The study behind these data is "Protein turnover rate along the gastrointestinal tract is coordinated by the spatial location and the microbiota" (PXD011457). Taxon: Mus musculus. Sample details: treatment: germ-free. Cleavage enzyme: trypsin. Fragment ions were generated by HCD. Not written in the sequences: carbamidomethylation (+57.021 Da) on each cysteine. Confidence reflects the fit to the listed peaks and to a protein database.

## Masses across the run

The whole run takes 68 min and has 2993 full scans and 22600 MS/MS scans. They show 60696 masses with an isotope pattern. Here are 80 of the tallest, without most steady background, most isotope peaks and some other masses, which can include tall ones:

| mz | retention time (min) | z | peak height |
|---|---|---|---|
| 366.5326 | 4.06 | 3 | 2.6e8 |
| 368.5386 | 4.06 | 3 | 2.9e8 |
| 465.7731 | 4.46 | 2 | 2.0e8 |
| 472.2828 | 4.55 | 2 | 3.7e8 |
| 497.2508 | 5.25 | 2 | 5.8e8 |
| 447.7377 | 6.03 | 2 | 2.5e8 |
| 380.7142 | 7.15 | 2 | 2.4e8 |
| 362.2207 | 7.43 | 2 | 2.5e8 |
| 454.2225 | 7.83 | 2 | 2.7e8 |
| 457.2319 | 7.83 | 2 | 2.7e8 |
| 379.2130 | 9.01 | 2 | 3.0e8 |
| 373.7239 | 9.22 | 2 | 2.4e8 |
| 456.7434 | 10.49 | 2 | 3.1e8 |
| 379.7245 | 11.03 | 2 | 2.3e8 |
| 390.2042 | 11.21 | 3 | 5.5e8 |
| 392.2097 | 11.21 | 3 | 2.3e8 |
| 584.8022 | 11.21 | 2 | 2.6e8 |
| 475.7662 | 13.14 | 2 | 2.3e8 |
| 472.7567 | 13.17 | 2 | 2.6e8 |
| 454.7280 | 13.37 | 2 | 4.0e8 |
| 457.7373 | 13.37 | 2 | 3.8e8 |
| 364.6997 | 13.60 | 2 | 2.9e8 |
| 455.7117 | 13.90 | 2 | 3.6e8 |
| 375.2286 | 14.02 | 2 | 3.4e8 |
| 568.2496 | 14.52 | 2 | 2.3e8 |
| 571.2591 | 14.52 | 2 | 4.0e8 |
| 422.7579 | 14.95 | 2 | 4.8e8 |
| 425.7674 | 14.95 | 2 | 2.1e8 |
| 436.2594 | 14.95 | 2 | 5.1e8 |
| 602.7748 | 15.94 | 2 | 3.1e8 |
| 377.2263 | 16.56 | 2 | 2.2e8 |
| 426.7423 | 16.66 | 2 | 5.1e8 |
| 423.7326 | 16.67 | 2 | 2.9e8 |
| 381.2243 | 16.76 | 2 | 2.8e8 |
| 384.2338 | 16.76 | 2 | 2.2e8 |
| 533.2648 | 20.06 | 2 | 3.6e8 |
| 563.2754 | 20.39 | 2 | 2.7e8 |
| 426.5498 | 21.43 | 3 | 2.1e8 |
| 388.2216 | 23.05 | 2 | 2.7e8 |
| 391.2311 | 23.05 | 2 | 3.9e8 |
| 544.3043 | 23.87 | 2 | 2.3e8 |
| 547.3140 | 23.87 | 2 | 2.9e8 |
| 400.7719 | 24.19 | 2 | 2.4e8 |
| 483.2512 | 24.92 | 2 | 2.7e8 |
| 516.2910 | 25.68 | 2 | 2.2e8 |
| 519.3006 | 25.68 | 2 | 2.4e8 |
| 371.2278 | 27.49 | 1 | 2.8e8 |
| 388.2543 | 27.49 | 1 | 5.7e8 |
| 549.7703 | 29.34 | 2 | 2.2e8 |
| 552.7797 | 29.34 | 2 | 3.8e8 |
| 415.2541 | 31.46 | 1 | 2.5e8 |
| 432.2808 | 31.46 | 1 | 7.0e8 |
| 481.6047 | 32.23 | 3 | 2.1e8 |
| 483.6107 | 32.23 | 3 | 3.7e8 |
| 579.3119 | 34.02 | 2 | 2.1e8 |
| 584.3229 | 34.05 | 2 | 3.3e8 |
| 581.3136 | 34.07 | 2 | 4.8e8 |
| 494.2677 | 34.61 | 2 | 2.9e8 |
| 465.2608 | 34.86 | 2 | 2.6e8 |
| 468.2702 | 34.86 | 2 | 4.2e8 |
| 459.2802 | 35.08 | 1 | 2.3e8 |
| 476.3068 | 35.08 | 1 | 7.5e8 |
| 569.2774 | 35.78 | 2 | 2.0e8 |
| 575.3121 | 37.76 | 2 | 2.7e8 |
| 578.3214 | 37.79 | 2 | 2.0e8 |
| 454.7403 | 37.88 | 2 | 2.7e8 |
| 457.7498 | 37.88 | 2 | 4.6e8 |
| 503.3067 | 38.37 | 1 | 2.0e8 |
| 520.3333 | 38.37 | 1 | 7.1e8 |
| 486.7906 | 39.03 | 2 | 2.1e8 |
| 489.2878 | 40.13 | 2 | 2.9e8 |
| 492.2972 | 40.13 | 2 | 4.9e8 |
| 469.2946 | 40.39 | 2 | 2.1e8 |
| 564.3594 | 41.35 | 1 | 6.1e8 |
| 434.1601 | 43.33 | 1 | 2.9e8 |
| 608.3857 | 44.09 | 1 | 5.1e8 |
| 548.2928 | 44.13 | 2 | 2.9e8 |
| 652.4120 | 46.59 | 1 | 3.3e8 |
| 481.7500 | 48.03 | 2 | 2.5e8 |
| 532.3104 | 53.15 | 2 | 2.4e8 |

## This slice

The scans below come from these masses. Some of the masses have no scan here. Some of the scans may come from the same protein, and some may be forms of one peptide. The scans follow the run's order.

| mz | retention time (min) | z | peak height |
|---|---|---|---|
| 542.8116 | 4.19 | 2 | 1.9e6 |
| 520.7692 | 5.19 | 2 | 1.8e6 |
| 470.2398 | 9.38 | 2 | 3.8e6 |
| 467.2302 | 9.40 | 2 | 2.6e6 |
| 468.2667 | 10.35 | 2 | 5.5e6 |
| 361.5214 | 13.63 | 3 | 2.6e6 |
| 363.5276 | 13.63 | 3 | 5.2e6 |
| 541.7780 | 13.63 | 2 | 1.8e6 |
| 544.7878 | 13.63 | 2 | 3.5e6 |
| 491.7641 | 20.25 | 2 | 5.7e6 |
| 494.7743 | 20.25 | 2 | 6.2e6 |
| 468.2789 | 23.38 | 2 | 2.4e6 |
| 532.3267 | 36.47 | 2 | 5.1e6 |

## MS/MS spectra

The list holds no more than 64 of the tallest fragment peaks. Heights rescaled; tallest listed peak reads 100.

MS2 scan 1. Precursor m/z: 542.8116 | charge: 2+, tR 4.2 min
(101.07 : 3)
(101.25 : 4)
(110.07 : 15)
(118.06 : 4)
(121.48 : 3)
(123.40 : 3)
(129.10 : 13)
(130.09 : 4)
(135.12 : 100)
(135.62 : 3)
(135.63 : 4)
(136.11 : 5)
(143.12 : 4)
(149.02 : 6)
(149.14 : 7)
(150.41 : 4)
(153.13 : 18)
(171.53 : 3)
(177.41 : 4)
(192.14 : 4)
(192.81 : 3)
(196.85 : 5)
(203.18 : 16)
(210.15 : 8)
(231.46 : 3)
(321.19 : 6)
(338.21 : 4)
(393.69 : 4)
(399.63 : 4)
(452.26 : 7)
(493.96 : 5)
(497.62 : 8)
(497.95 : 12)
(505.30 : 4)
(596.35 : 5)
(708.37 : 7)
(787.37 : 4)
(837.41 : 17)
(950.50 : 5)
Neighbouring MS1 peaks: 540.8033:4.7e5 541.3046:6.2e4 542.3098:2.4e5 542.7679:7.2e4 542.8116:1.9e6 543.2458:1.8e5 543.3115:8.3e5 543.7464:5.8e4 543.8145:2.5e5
Assignments: 153.13 = y1+, 210.15 = y2+, 338.21 = y3+, 452.26 = y4+, 708.37 = y7+, 837.41 = y8+, 950.50 = y9+, 505.30 = b5+, 135.12 = y1-H2O+, 136.11 = y1-NH3+, 192.14 = y2-H2O+, 321.19 = y3-NH3+, 101.07 = Imm-Q
Peptide call: K[Label:13C(6)]IEGAQNQGK[Label:13C(6)] [confident]
Source protein: Ribosome-binding protein 1 (Rrbp1, Q99PL5)

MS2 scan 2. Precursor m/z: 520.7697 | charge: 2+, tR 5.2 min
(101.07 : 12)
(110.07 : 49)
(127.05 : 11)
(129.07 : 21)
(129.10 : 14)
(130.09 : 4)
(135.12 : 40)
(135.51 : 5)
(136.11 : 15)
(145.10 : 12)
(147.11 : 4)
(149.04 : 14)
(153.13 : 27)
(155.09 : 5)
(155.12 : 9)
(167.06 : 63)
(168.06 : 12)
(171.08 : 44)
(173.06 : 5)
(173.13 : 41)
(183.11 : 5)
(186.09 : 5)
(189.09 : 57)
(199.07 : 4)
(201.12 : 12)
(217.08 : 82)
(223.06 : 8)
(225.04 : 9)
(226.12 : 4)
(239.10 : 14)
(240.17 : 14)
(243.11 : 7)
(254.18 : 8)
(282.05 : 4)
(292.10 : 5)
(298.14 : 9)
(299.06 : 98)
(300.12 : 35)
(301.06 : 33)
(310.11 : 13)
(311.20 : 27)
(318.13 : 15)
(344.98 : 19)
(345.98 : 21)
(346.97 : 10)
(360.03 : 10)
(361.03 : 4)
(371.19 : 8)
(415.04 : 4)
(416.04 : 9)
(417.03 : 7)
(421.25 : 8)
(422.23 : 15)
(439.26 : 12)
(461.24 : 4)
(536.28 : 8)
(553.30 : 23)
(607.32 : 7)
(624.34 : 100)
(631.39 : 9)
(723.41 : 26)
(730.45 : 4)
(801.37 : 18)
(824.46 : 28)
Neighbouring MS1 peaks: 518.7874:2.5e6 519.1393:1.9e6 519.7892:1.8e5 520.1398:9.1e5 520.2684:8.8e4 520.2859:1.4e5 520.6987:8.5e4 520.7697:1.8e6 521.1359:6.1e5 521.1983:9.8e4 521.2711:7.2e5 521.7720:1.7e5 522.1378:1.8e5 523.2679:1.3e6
Assignments: 153.13 = y1+, 254.18 = y2+, 311.20 = y3+, 439.26 = y4+, 553.30 = y5+, 624.34 = y6+, 723.41 = y7+, 824.46 = y8+, 217.08 = b2+, 318.13 = b3+, 135.12 = y1-H2O+, 136.11 = y1-NH3+, 421.25 = y4-H2O+, 422.23 = y4-NH3+, 536.28 = y5-NH3+, 607.32 = y6-NH3+, 461.24 = y9-H2O++, 199.07 = b2-H2O+, 300.12 = b3-H2O+, 189.09 = a2+, 173.13 = internal TV-CO, 183.11 = internal TV-H2O, 186.09 = internal AN, 201.12 = internal TV, 243.11 = internal NQ, 101.07 = Imm-Q
Peptide call: TDTVANQGTK[Label:13C(6)] [confident]
Source protein: Ribosome-binding protein 1 (Rrbp1, Q99PL5)

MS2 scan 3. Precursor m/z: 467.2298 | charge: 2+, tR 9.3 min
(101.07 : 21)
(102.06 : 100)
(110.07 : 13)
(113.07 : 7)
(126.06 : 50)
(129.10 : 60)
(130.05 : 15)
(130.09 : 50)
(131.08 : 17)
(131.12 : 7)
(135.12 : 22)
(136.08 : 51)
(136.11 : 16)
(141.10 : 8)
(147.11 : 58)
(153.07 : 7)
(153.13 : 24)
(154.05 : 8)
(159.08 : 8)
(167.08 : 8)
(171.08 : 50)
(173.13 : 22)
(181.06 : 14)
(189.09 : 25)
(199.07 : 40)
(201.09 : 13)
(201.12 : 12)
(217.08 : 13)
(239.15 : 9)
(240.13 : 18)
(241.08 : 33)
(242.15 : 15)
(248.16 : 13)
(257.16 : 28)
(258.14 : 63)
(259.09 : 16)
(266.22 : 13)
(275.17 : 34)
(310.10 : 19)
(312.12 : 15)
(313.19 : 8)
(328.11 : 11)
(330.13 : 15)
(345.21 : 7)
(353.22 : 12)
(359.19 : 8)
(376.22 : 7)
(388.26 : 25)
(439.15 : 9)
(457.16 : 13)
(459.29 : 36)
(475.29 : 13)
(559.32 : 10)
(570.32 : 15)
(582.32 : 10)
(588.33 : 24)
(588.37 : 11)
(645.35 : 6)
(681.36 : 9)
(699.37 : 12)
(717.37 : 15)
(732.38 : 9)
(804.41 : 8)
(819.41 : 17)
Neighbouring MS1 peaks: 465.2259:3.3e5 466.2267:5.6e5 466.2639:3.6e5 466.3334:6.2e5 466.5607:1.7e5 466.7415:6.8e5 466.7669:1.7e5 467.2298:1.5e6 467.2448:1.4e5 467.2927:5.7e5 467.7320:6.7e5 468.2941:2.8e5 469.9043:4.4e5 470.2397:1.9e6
Assignments: 147.11 = y1+, 275.17 = y2+, 388.26 = y3+, 459.29 = y4+, 588.33 = y5+, 717.37 = y6+, 359.19 = y6++, 804.41 = y7+, 217.08 = b2+, 129.10 = y1-H2O+, 130.09 = y1-NH3+, 257.16 = y2-H2O+, 258.14 = y2-NH3+, 570.32 = y5-H2O+, 699.37 = y6-H2O+, 199.07 = b2-H2O+, 328.11 = b3-H2O+, 457.16 = b4-H2O+, 102.06 = a1+, 189.09 = a2+, 201.09 = internal EA, 241.08 = internal EE-H2O, 242.15 = internal LQ, 259.09 = internal EE, 312.12 = internal EEA-H2O, 313.19 = internal ALQ, 330.13 = internal EEA, 101.07 = Imm-Q
Peptide call: ESEEALQK [confident]
Source protein: Ribosome-binding protein 1 (Rrbp1, Q99PL5)

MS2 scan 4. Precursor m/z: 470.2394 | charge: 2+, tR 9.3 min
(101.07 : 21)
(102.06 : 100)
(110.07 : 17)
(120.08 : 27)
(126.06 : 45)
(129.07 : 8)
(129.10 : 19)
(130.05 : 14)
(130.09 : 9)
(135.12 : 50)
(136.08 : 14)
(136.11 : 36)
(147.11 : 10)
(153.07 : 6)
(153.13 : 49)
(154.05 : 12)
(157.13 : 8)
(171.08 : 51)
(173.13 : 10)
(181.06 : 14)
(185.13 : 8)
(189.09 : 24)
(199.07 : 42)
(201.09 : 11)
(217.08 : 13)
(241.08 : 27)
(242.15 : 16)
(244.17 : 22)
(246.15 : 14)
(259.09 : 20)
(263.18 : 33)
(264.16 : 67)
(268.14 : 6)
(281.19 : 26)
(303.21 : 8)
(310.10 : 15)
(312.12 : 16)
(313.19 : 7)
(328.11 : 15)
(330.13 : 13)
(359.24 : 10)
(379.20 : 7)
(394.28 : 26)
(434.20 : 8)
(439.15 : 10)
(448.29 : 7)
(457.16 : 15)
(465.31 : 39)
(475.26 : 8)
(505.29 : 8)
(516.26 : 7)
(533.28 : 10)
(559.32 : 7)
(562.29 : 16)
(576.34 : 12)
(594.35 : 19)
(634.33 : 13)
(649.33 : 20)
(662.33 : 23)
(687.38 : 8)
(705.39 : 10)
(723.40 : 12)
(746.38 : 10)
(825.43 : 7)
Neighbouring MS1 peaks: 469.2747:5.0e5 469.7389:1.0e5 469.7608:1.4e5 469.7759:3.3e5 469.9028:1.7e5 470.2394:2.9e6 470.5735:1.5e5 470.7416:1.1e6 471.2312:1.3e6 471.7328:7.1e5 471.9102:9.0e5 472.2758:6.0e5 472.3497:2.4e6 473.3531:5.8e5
Compared with scan 3, this peptide measures about 6.02 Da heavier. The peaks in common include scan 3's b2+. Shifted by that mass: scan 3's y1+ to 153.13, y2+ to 281.19, y3+ to 394.28, y4+ to 465.31, y5+ to 594.35.
Assignments: 153.13 = y1+, 281.19 = y2+, 394.28 = y3+, 465.31 = y4+, 594.35 = y5+, 723.40 = y6+, 217.08 = b2+, 135.12 = y1-H2O+, 136.11 = y1-NH3+, 263.18 = y2-H2O+, 264.16 = y2-NH3+, 448.29 = y4-NH3+, 576.34 = y5-H2O+, 705.39 = y6-H2O+, 199.07 = b2-H2O+, 328.11 = b3-H2O+, 457.16 = b4-H2O+, 102.06 = a1+, 189.09 = a2+, 157.13 = internal AL-CO, 185.13 = internal AL, 201.09 = internal EA, 241.08 = internal EE-H2O, 242.15 = internal LQ, 259.09 = internal EE, 312.12 = internal EEA-H2O, 313.19 = internal ALQ, 330.13 = internal EEA, 101.07 = Imm-Q
Peptide call: ESEEALQK[Label:13C(6)] [confident]
Source protein: Ribosome-binding protein 1 (Rrbp1, Q99PL5)

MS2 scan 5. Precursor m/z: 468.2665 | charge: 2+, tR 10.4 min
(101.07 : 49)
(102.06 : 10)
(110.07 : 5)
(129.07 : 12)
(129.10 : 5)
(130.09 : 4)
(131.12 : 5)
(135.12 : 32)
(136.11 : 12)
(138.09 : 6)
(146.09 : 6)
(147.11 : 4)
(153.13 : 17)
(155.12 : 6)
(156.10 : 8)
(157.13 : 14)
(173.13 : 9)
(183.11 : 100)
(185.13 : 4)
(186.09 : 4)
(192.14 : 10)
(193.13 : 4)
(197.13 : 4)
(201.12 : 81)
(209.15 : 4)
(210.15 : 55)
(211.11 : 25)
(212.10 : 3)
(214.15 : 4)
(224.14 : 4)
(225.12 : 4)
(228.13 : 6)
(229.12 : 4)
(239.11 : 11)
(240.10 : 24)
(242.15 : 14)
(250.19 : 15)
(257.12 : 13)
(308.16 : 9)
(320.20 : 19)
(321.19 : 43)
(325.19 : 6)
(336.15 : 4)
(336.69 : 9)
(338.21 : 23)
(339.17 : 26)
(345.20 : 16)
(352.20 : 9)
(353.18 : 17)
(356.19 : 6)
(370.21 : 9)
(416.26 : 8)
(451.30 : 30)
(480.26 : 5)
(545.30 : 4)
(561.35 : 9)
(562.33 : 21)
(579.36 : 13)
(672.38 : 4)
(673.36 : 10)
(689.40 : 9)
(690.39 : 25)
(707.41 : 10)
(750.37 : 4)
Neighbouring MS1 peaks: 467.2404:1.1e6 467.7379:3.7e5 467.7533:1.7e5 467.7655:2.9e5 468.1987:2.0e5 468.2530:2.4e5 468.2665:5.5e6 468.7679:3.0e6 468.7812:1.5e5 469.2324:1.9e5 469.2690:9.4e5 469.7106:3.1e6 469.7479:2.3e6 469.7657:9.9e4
Assignments: 153.13 = y1+, 210.15 = y2+, 338.21 = y3+, 451.30 = y4+, 579.36 = y5+, 707.41 = y6+, 229.12 = b2+, 135.12 = y1-H2O+, 136.11 = y1-NH3+, 192.14 = y2-H2O+, 193.13 = y2-NH3+, 320.20 = y3-H2O+, 321.19 = y3-NH3+, 562.33 = y5-NH3+, 690.39 = y6-NH3+, 211.11 = b2-H2O+, 339.17 = b3-H2O+, 102.06 = a1+, 201.12 = a2+, 186.09 = internal QG, 214.15 = internal QL-CO, 228.13 = internal VQ, 242.15 = internal QL, 257.12 = internal QQ, 356.19 = internal VQQ, 370.21 = internal QQL, 101.07 = Imm-Q
Peptide call: EVQQLQGK[Label:13C(6)] [confident]
Source protein: Ribosome-binding protein 1 (Rrbp1, Q99PL5)

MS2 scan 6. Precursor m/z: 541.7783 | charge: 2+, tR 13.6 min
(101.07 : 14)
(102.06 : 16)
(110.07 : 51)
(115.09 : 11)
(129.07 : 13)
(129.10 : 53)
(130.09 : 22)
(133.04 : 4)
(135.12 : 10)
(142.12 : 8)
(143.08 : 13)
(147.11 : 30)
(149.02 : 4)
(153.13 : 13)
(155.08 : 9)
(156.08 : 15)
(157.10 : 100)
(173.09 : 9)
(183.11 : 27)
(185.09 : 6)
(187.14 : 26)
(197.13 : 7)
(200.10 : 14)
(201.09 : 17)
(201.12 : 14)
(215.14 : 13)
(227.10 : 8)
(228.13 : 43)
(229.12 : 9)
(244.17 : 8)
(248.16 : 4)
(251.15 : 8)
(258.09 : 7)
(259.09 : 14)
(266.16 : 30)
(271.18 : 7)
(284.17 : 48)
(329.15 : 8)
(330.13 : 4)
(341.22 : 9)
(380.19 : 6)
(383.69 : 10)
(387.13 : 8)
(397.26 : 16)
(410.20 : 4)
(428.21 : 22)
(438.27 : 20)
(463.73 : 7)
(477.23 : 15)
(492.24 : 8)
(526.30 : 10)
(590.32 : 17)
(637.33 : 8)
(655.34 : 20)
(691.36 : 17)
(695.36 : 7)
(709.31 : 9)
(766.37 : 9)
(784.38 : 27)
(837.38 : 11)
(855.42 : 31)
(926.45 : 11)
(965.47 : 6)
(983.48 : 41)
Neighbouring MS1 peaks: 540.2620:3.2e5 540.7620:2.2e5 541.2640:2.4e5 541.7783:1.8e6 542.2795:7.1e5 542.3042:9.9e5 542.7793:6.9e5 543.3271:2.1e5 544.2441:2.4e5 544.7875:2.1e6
Assignments: 147.11 = y1+, 284.17 = y2+, 397.26 = y3+, 526.30 = y4+, 655.34 = y5+, 784.38 = y6+, 855.42 = y7+, 926.45 = y8+, 463.73 = y8++, 983.48 = y9+, 492.24 = y9++, 157.10 = b2+, 228.13 = b3+, 428.21 = b5+, 130.09 = y1-NH3+, 266.16 = y2-H2O+, 637.33 = y5-H2O+, 766.37 = y6-H2O+, 383.69 = y6-H2O++, 965.47 = y9-H2O+, 410.20 = b5-H2O+, 129.10 = a2+, 101.07 = internal GA-CO, 115.09 = internal AA-CO, 129.07 = internal GA, 143.08 = internal AA, 173.09 = internal AE-CO, 200.10 = internal GAA, 201.09 = internal AE, 251.15 = internal LH, 259.09 = internal EE, 329.15 = internal GAAE, 330.13 = internal AEE, 380.19 = internal ELH, 102.06 = Imm-E, 110.07 = Imm-H
Peptide call: VGAAEEELHK [confident]
Source protein: Ribosome-binding protein 1 (Rrbp1, Q99PL5)

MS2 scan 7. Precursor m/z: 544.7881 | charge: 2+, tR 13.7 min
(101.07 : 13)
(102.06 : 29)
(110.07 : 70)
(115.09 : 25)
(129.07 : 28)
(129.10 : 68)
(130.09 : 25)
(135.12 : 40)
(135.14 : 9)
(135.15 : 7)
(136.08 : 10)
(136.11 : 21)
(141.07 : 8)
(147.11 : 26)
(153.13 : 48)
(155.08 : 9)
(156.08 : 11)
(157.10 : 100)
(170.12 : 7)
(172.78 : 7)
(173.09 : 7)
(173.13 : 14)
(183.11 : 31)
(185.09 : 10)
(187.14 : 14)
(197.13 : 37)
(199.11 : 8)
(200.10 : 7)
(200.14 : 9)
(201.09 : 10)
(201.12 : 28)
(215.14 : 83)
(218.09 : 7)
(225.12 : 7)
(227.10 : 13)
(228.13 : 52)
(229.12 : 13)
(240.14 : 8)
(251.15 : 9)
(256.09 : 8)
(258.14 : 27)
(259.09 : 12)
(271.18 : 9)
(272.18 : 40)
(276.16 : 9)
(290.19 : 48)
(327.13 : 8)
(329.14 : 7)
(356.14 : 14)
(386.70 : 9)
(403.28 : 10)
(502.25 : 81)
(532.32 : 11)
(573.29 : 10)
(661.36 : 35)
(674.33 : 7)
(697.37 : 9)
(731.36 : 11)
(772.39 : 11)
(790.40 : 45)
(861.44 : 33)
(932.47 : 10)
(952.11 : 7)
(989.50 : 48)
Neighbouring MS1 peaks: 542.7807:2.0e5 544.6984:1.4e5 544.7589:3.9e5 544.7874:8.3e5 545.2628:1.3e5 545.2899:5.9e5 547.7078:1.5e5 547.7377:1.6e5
Relative to scan 6, this peptide measures about 6.02 Da heavier. Recurring here: scan 6's b2+ and b3+. Moved by the same mass: scan 6's y1+ to 153.13, y2+ to 290.19, y3+ to 403.28, y4+ to 532.32, y5+ to 661.36.
Assignments: 153.13 = y1+, 290.19 = y2+, 403.28 = y3+, 532.32 = y4+, 661.36 = y5+, 790.40 = y6+, 861.44 = y7+, 932.47 = y8+, 989.50 = y9+, 157.10 = b2+, 228.13 = b3+, 135.12 = y1-H2O+, 136.11 = y1-NH3+, 272.18 = y2-H2O+, 772.39 = y6-H2O+, 386.70 = y6-H2O++, 129.10 = a2+, 200.14 = a3+, 101.07 = internal GA-CO, 129.07 = internal GA, 173.09 = internal AE-CO, 200.10 = internal GAA, 201.09 = internal AE, 251.15 = internal LH, 259.09 = internal EE, 329.14 = internal GAAE, 102.06 = Imm-E, 110.07 = Imm-H
Peptide call: VGAAEEELHK[Label:13C(6)] [confident]
Source protein: Ribosome-binding protein 1 (Rrbp1, Q99PL5)

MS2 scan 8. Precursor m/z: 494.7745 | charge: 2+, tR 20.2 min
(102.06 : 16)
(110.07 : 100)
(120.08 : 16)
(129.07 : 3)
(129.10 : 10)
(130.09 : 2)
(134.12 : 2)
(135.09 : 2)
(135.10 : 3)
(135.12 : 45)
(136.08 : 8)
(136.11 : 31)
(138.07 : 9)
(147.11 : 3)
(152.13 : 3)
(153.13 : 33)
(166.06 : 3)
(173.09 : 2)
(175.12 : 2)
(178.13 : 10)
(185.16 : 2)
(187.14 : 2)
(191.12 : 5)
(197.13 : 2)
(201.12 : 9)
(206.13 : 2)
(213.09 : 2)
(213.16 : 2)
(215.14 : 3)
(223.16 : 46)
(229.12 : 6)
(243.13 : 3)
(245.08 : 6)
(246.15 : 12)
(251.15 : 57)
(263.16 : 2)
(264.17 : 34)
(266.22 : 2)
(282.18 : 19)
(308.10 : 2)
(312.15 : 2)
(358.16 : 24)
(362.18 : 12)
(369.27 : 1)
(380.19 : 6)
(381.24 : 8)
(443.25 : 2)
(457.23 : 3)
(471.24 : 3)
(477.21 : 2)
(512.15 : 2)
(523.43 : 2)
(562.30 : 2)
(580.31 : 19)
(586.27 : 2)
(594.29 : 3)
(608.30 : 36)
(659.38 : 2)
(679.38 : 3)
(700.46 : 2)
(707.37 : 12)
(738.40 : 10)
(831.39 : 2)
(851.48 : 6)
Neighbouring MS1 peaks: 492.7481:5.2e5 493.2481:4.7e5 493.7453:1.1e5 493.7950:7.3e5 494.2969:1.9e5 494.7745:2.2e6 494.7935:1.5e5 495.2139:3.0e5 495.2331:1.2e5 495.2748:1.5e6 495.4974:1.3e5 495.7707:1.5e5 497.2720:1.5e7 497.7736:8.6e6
Assignments: 153.13 = y1+, 282.18 = y2+, 381.24 = y3+, 738.40 = y6+, 851.48 = y7+, 251.15 = b2+, 380.19 = b3+, 608.30 = b5+, 707.37 = b6+, 135.12 = y1-H2O+, 136.11 = y1-NH3+, 264.17 = y2-H2O+, 362.18 = b3-H2O+, 477.21 = b4-H2O+, 223.16 = a2+, 580.31 = a5+, 679.38 = a6+, 185.16 = internal IV-CO, 201.12 = internal DI-CO, 213.16 = internal IV, 215.14 = internal LE-CO, 229.12 = internal DI, 243.13 = internal LE, 245.08 = internal ED, 358.16 = internal LED, 457.23 = internal EDIV, 471.24 = internal LEDI, 102.06 = Imm-E, 110.07 = Imm-H
Peptide call: HLEDIVEK[Label:13C(6)] [confident]
Source protein: Ribosome-binding protein 1 (Rrbp1, Q99PL5)

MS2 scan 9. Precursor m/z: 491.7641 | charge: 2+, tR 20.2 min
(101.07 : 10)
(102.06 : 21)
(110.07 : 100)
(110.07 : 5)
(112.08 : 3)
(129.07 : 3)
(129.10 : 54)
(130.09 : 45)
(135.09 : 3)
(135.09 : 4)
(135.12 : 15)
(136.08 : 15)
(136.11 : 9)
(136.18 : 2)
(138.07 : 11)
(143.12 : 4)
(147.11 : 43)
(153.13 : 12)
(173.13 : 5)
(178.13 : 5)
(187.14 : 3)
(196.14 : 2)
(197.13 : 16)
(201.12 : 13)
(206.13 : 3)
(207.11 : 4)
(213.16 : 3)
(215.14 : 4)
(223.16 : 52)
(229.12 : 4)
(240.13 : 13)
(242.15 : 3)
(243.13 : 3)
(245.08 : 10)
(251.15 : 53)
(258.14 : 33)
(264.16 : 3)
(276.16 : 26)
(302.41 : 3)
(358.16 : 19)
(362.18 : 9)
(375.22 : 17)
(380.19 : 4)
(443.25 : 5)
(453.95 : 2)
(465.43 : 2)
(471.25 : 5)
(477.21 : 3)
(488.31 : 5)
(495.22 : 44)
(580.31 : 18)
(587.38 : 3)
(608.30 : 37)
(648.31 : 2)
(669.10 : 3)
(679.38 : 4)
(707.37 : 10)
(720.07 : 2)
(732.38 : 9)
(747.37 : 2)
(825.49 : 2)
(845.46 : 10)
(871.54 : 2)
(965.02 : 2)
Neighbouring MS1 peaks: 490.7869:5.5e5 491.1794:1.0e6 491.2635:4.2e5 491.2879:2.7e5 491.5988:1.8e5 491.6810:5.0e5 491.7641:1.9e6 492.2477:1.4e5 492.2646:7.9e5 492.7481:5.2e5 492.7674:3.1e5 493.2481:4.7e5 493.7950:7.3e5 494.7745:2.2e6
Compared with scan 8, the neutral mass is about 6.02 Da lighter. The peaks in common include scan 8's b2+, b3+, b5+ and b6+. Shifted by that mass: scan 8's y1+ to 147.11, y2+ to 276.16, y3+ to 375.22, y6+ to 732.38, y7+ to 845.46.
Assignments: 147.11 = y1+, 276.16 = y2+, 375.22 = y3+, 488.31 = y4+, 732.38 = y6+, 845.46 = y7+, 251.15 = b2+, 380.19 = b3+, 495.22 = b4+, 608.30 = b5+, 707.37 = b6+, 129.10 = y1-H2O+, 130.09 = y1-NH3+, 258.14 = y2-H2O+, 362.18 = b3-H2O+, 477.21 = b4-H2O+, 223.16 = a2+, 580.31 = a5+, 679.38 = a6+, 201.12 = internal DI-CO, 213.16 = internal IV, 215.14 = internal LE-CO, 229.12 = internal DI, 243.13 = internal LE, 245.08 = internal ED, 358.16 = internal LED, 471.25 = internal LEDI, 102.06 = Imm-E, 110.07 = Imm-H
Peptide call: HLEDIVEK [confident]
Source protein: Ribosome-binding protein 1 (Rrbp1, Q99PL5)

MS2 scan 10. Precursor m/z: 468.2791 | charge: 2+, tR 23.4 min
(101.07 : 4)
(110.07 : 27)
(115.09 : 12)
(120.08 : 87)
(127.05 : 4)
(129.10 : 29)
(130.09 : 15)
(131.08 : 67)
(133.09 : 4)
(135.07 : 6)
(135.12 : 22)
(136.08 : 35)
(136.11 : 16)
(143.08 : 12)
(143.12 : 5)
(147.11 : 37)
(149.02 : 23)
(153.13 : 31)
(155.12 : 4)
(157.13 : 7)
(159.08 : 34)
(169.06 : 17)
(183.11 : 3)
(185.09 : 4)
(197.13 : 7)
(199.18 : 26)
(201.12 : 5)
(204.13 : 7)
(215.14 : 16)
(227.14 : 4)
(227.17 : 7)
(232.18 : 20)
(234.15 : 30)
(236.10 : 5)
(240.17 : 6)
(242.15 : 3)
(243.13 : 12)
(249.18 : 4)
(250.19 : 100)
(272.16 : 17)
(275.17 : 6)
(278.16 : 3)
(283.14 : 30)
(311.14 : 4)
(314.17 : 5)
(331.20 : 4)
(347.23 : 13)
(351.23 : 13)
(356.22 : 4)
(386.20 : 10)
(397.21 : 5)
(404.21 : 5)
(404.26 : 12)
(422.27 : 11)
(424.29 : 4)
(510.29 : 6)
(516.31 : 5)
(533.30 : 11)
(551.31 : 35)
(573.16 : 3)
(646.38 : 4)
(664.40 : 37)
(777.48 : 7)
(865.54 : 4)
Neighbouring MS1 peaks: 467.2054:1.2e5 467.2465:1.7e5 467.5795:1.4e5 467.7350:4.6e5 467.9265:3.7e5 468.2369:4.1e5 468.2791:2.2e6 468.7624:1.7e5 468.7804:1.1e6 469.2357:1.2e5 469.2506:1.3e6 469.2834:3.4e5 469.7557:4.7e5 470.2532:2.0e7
Assignments: 153.13 = y1+, 250.19 = y2+, 351.23 = y3+, 422.27 = y4+, 551.31 = y5+, 664.40 = y6+, 777.48 = y7+, 159.08 = b2+, 272.16 = b3+, 135.12 = y1-H2O+, 136.11 = y1-NH3+, 232.18 = y2-H2O+, 404.26 = y4-H2O+, 533.30 = y5-H2O+, 646.38 = y6-H2O+, 131.08 = a2+, 314.17 = internal LEA, 356.22 = internal ILE
Peptide call: SAILEATPK[Label:13C(6)] [confident]
Source protein: Ribosome-binding protein 1 (Rrbp1, Q99PL5)

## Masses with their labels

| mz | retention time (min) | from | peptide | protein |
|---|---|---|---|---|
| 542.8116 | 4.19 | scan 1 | K[Label:13C(6)]IEGAQNQGK[Label:13C(6)] | Rrbp1 |
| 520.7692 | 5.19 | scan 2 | TDTVANQGTK[Label:13C(6)] | Rrbp1 |
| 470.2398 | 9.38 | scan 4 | ESEEALQK[Label:13C(6)] | Rrbp1 |
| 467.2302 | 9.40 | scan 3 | ESEEALQK | Rrbp1 |
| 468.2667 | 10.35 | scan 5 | EVQQLQGK[Label:13C(6)] | Rrbp1 |
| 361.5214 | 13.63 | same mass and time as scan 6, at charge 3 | VGAAEEELHK | Rrbp1 |
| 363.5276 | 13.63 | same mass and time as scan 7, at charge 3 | VGAAEEELHK[Label:13C(6)] | Rrbp1 |
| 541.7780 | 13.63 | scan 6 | VGAAEEELHK | Rrbp1 |
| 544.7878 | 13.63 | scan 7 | VGAAEEELHK[Label:13C(6)] | Rrbp1 |
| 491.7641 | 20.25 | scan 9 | HLEDIVEK | Rrbp1 |
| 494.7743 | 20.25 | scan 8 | HLEDIVEK[Label:13C(6)] | Rrbp1 |
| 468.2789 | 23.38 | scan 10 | SAILEATPK[Label:13C(6)] | Rrbp1 |
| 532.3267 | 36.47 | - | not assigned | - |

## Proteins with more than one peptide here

- Scans 1, 2, 3, 4, 5, 6, 7, 8, 9 and 10: 7 peptides of Ribosome-binding protein 1 (Rrbp1, Q99PL5). These scans cover residues 167-175, 431-440, 743-752, 975-982, 1078-1085, 1359-1368 and 1375-1382 of its 1605 residues.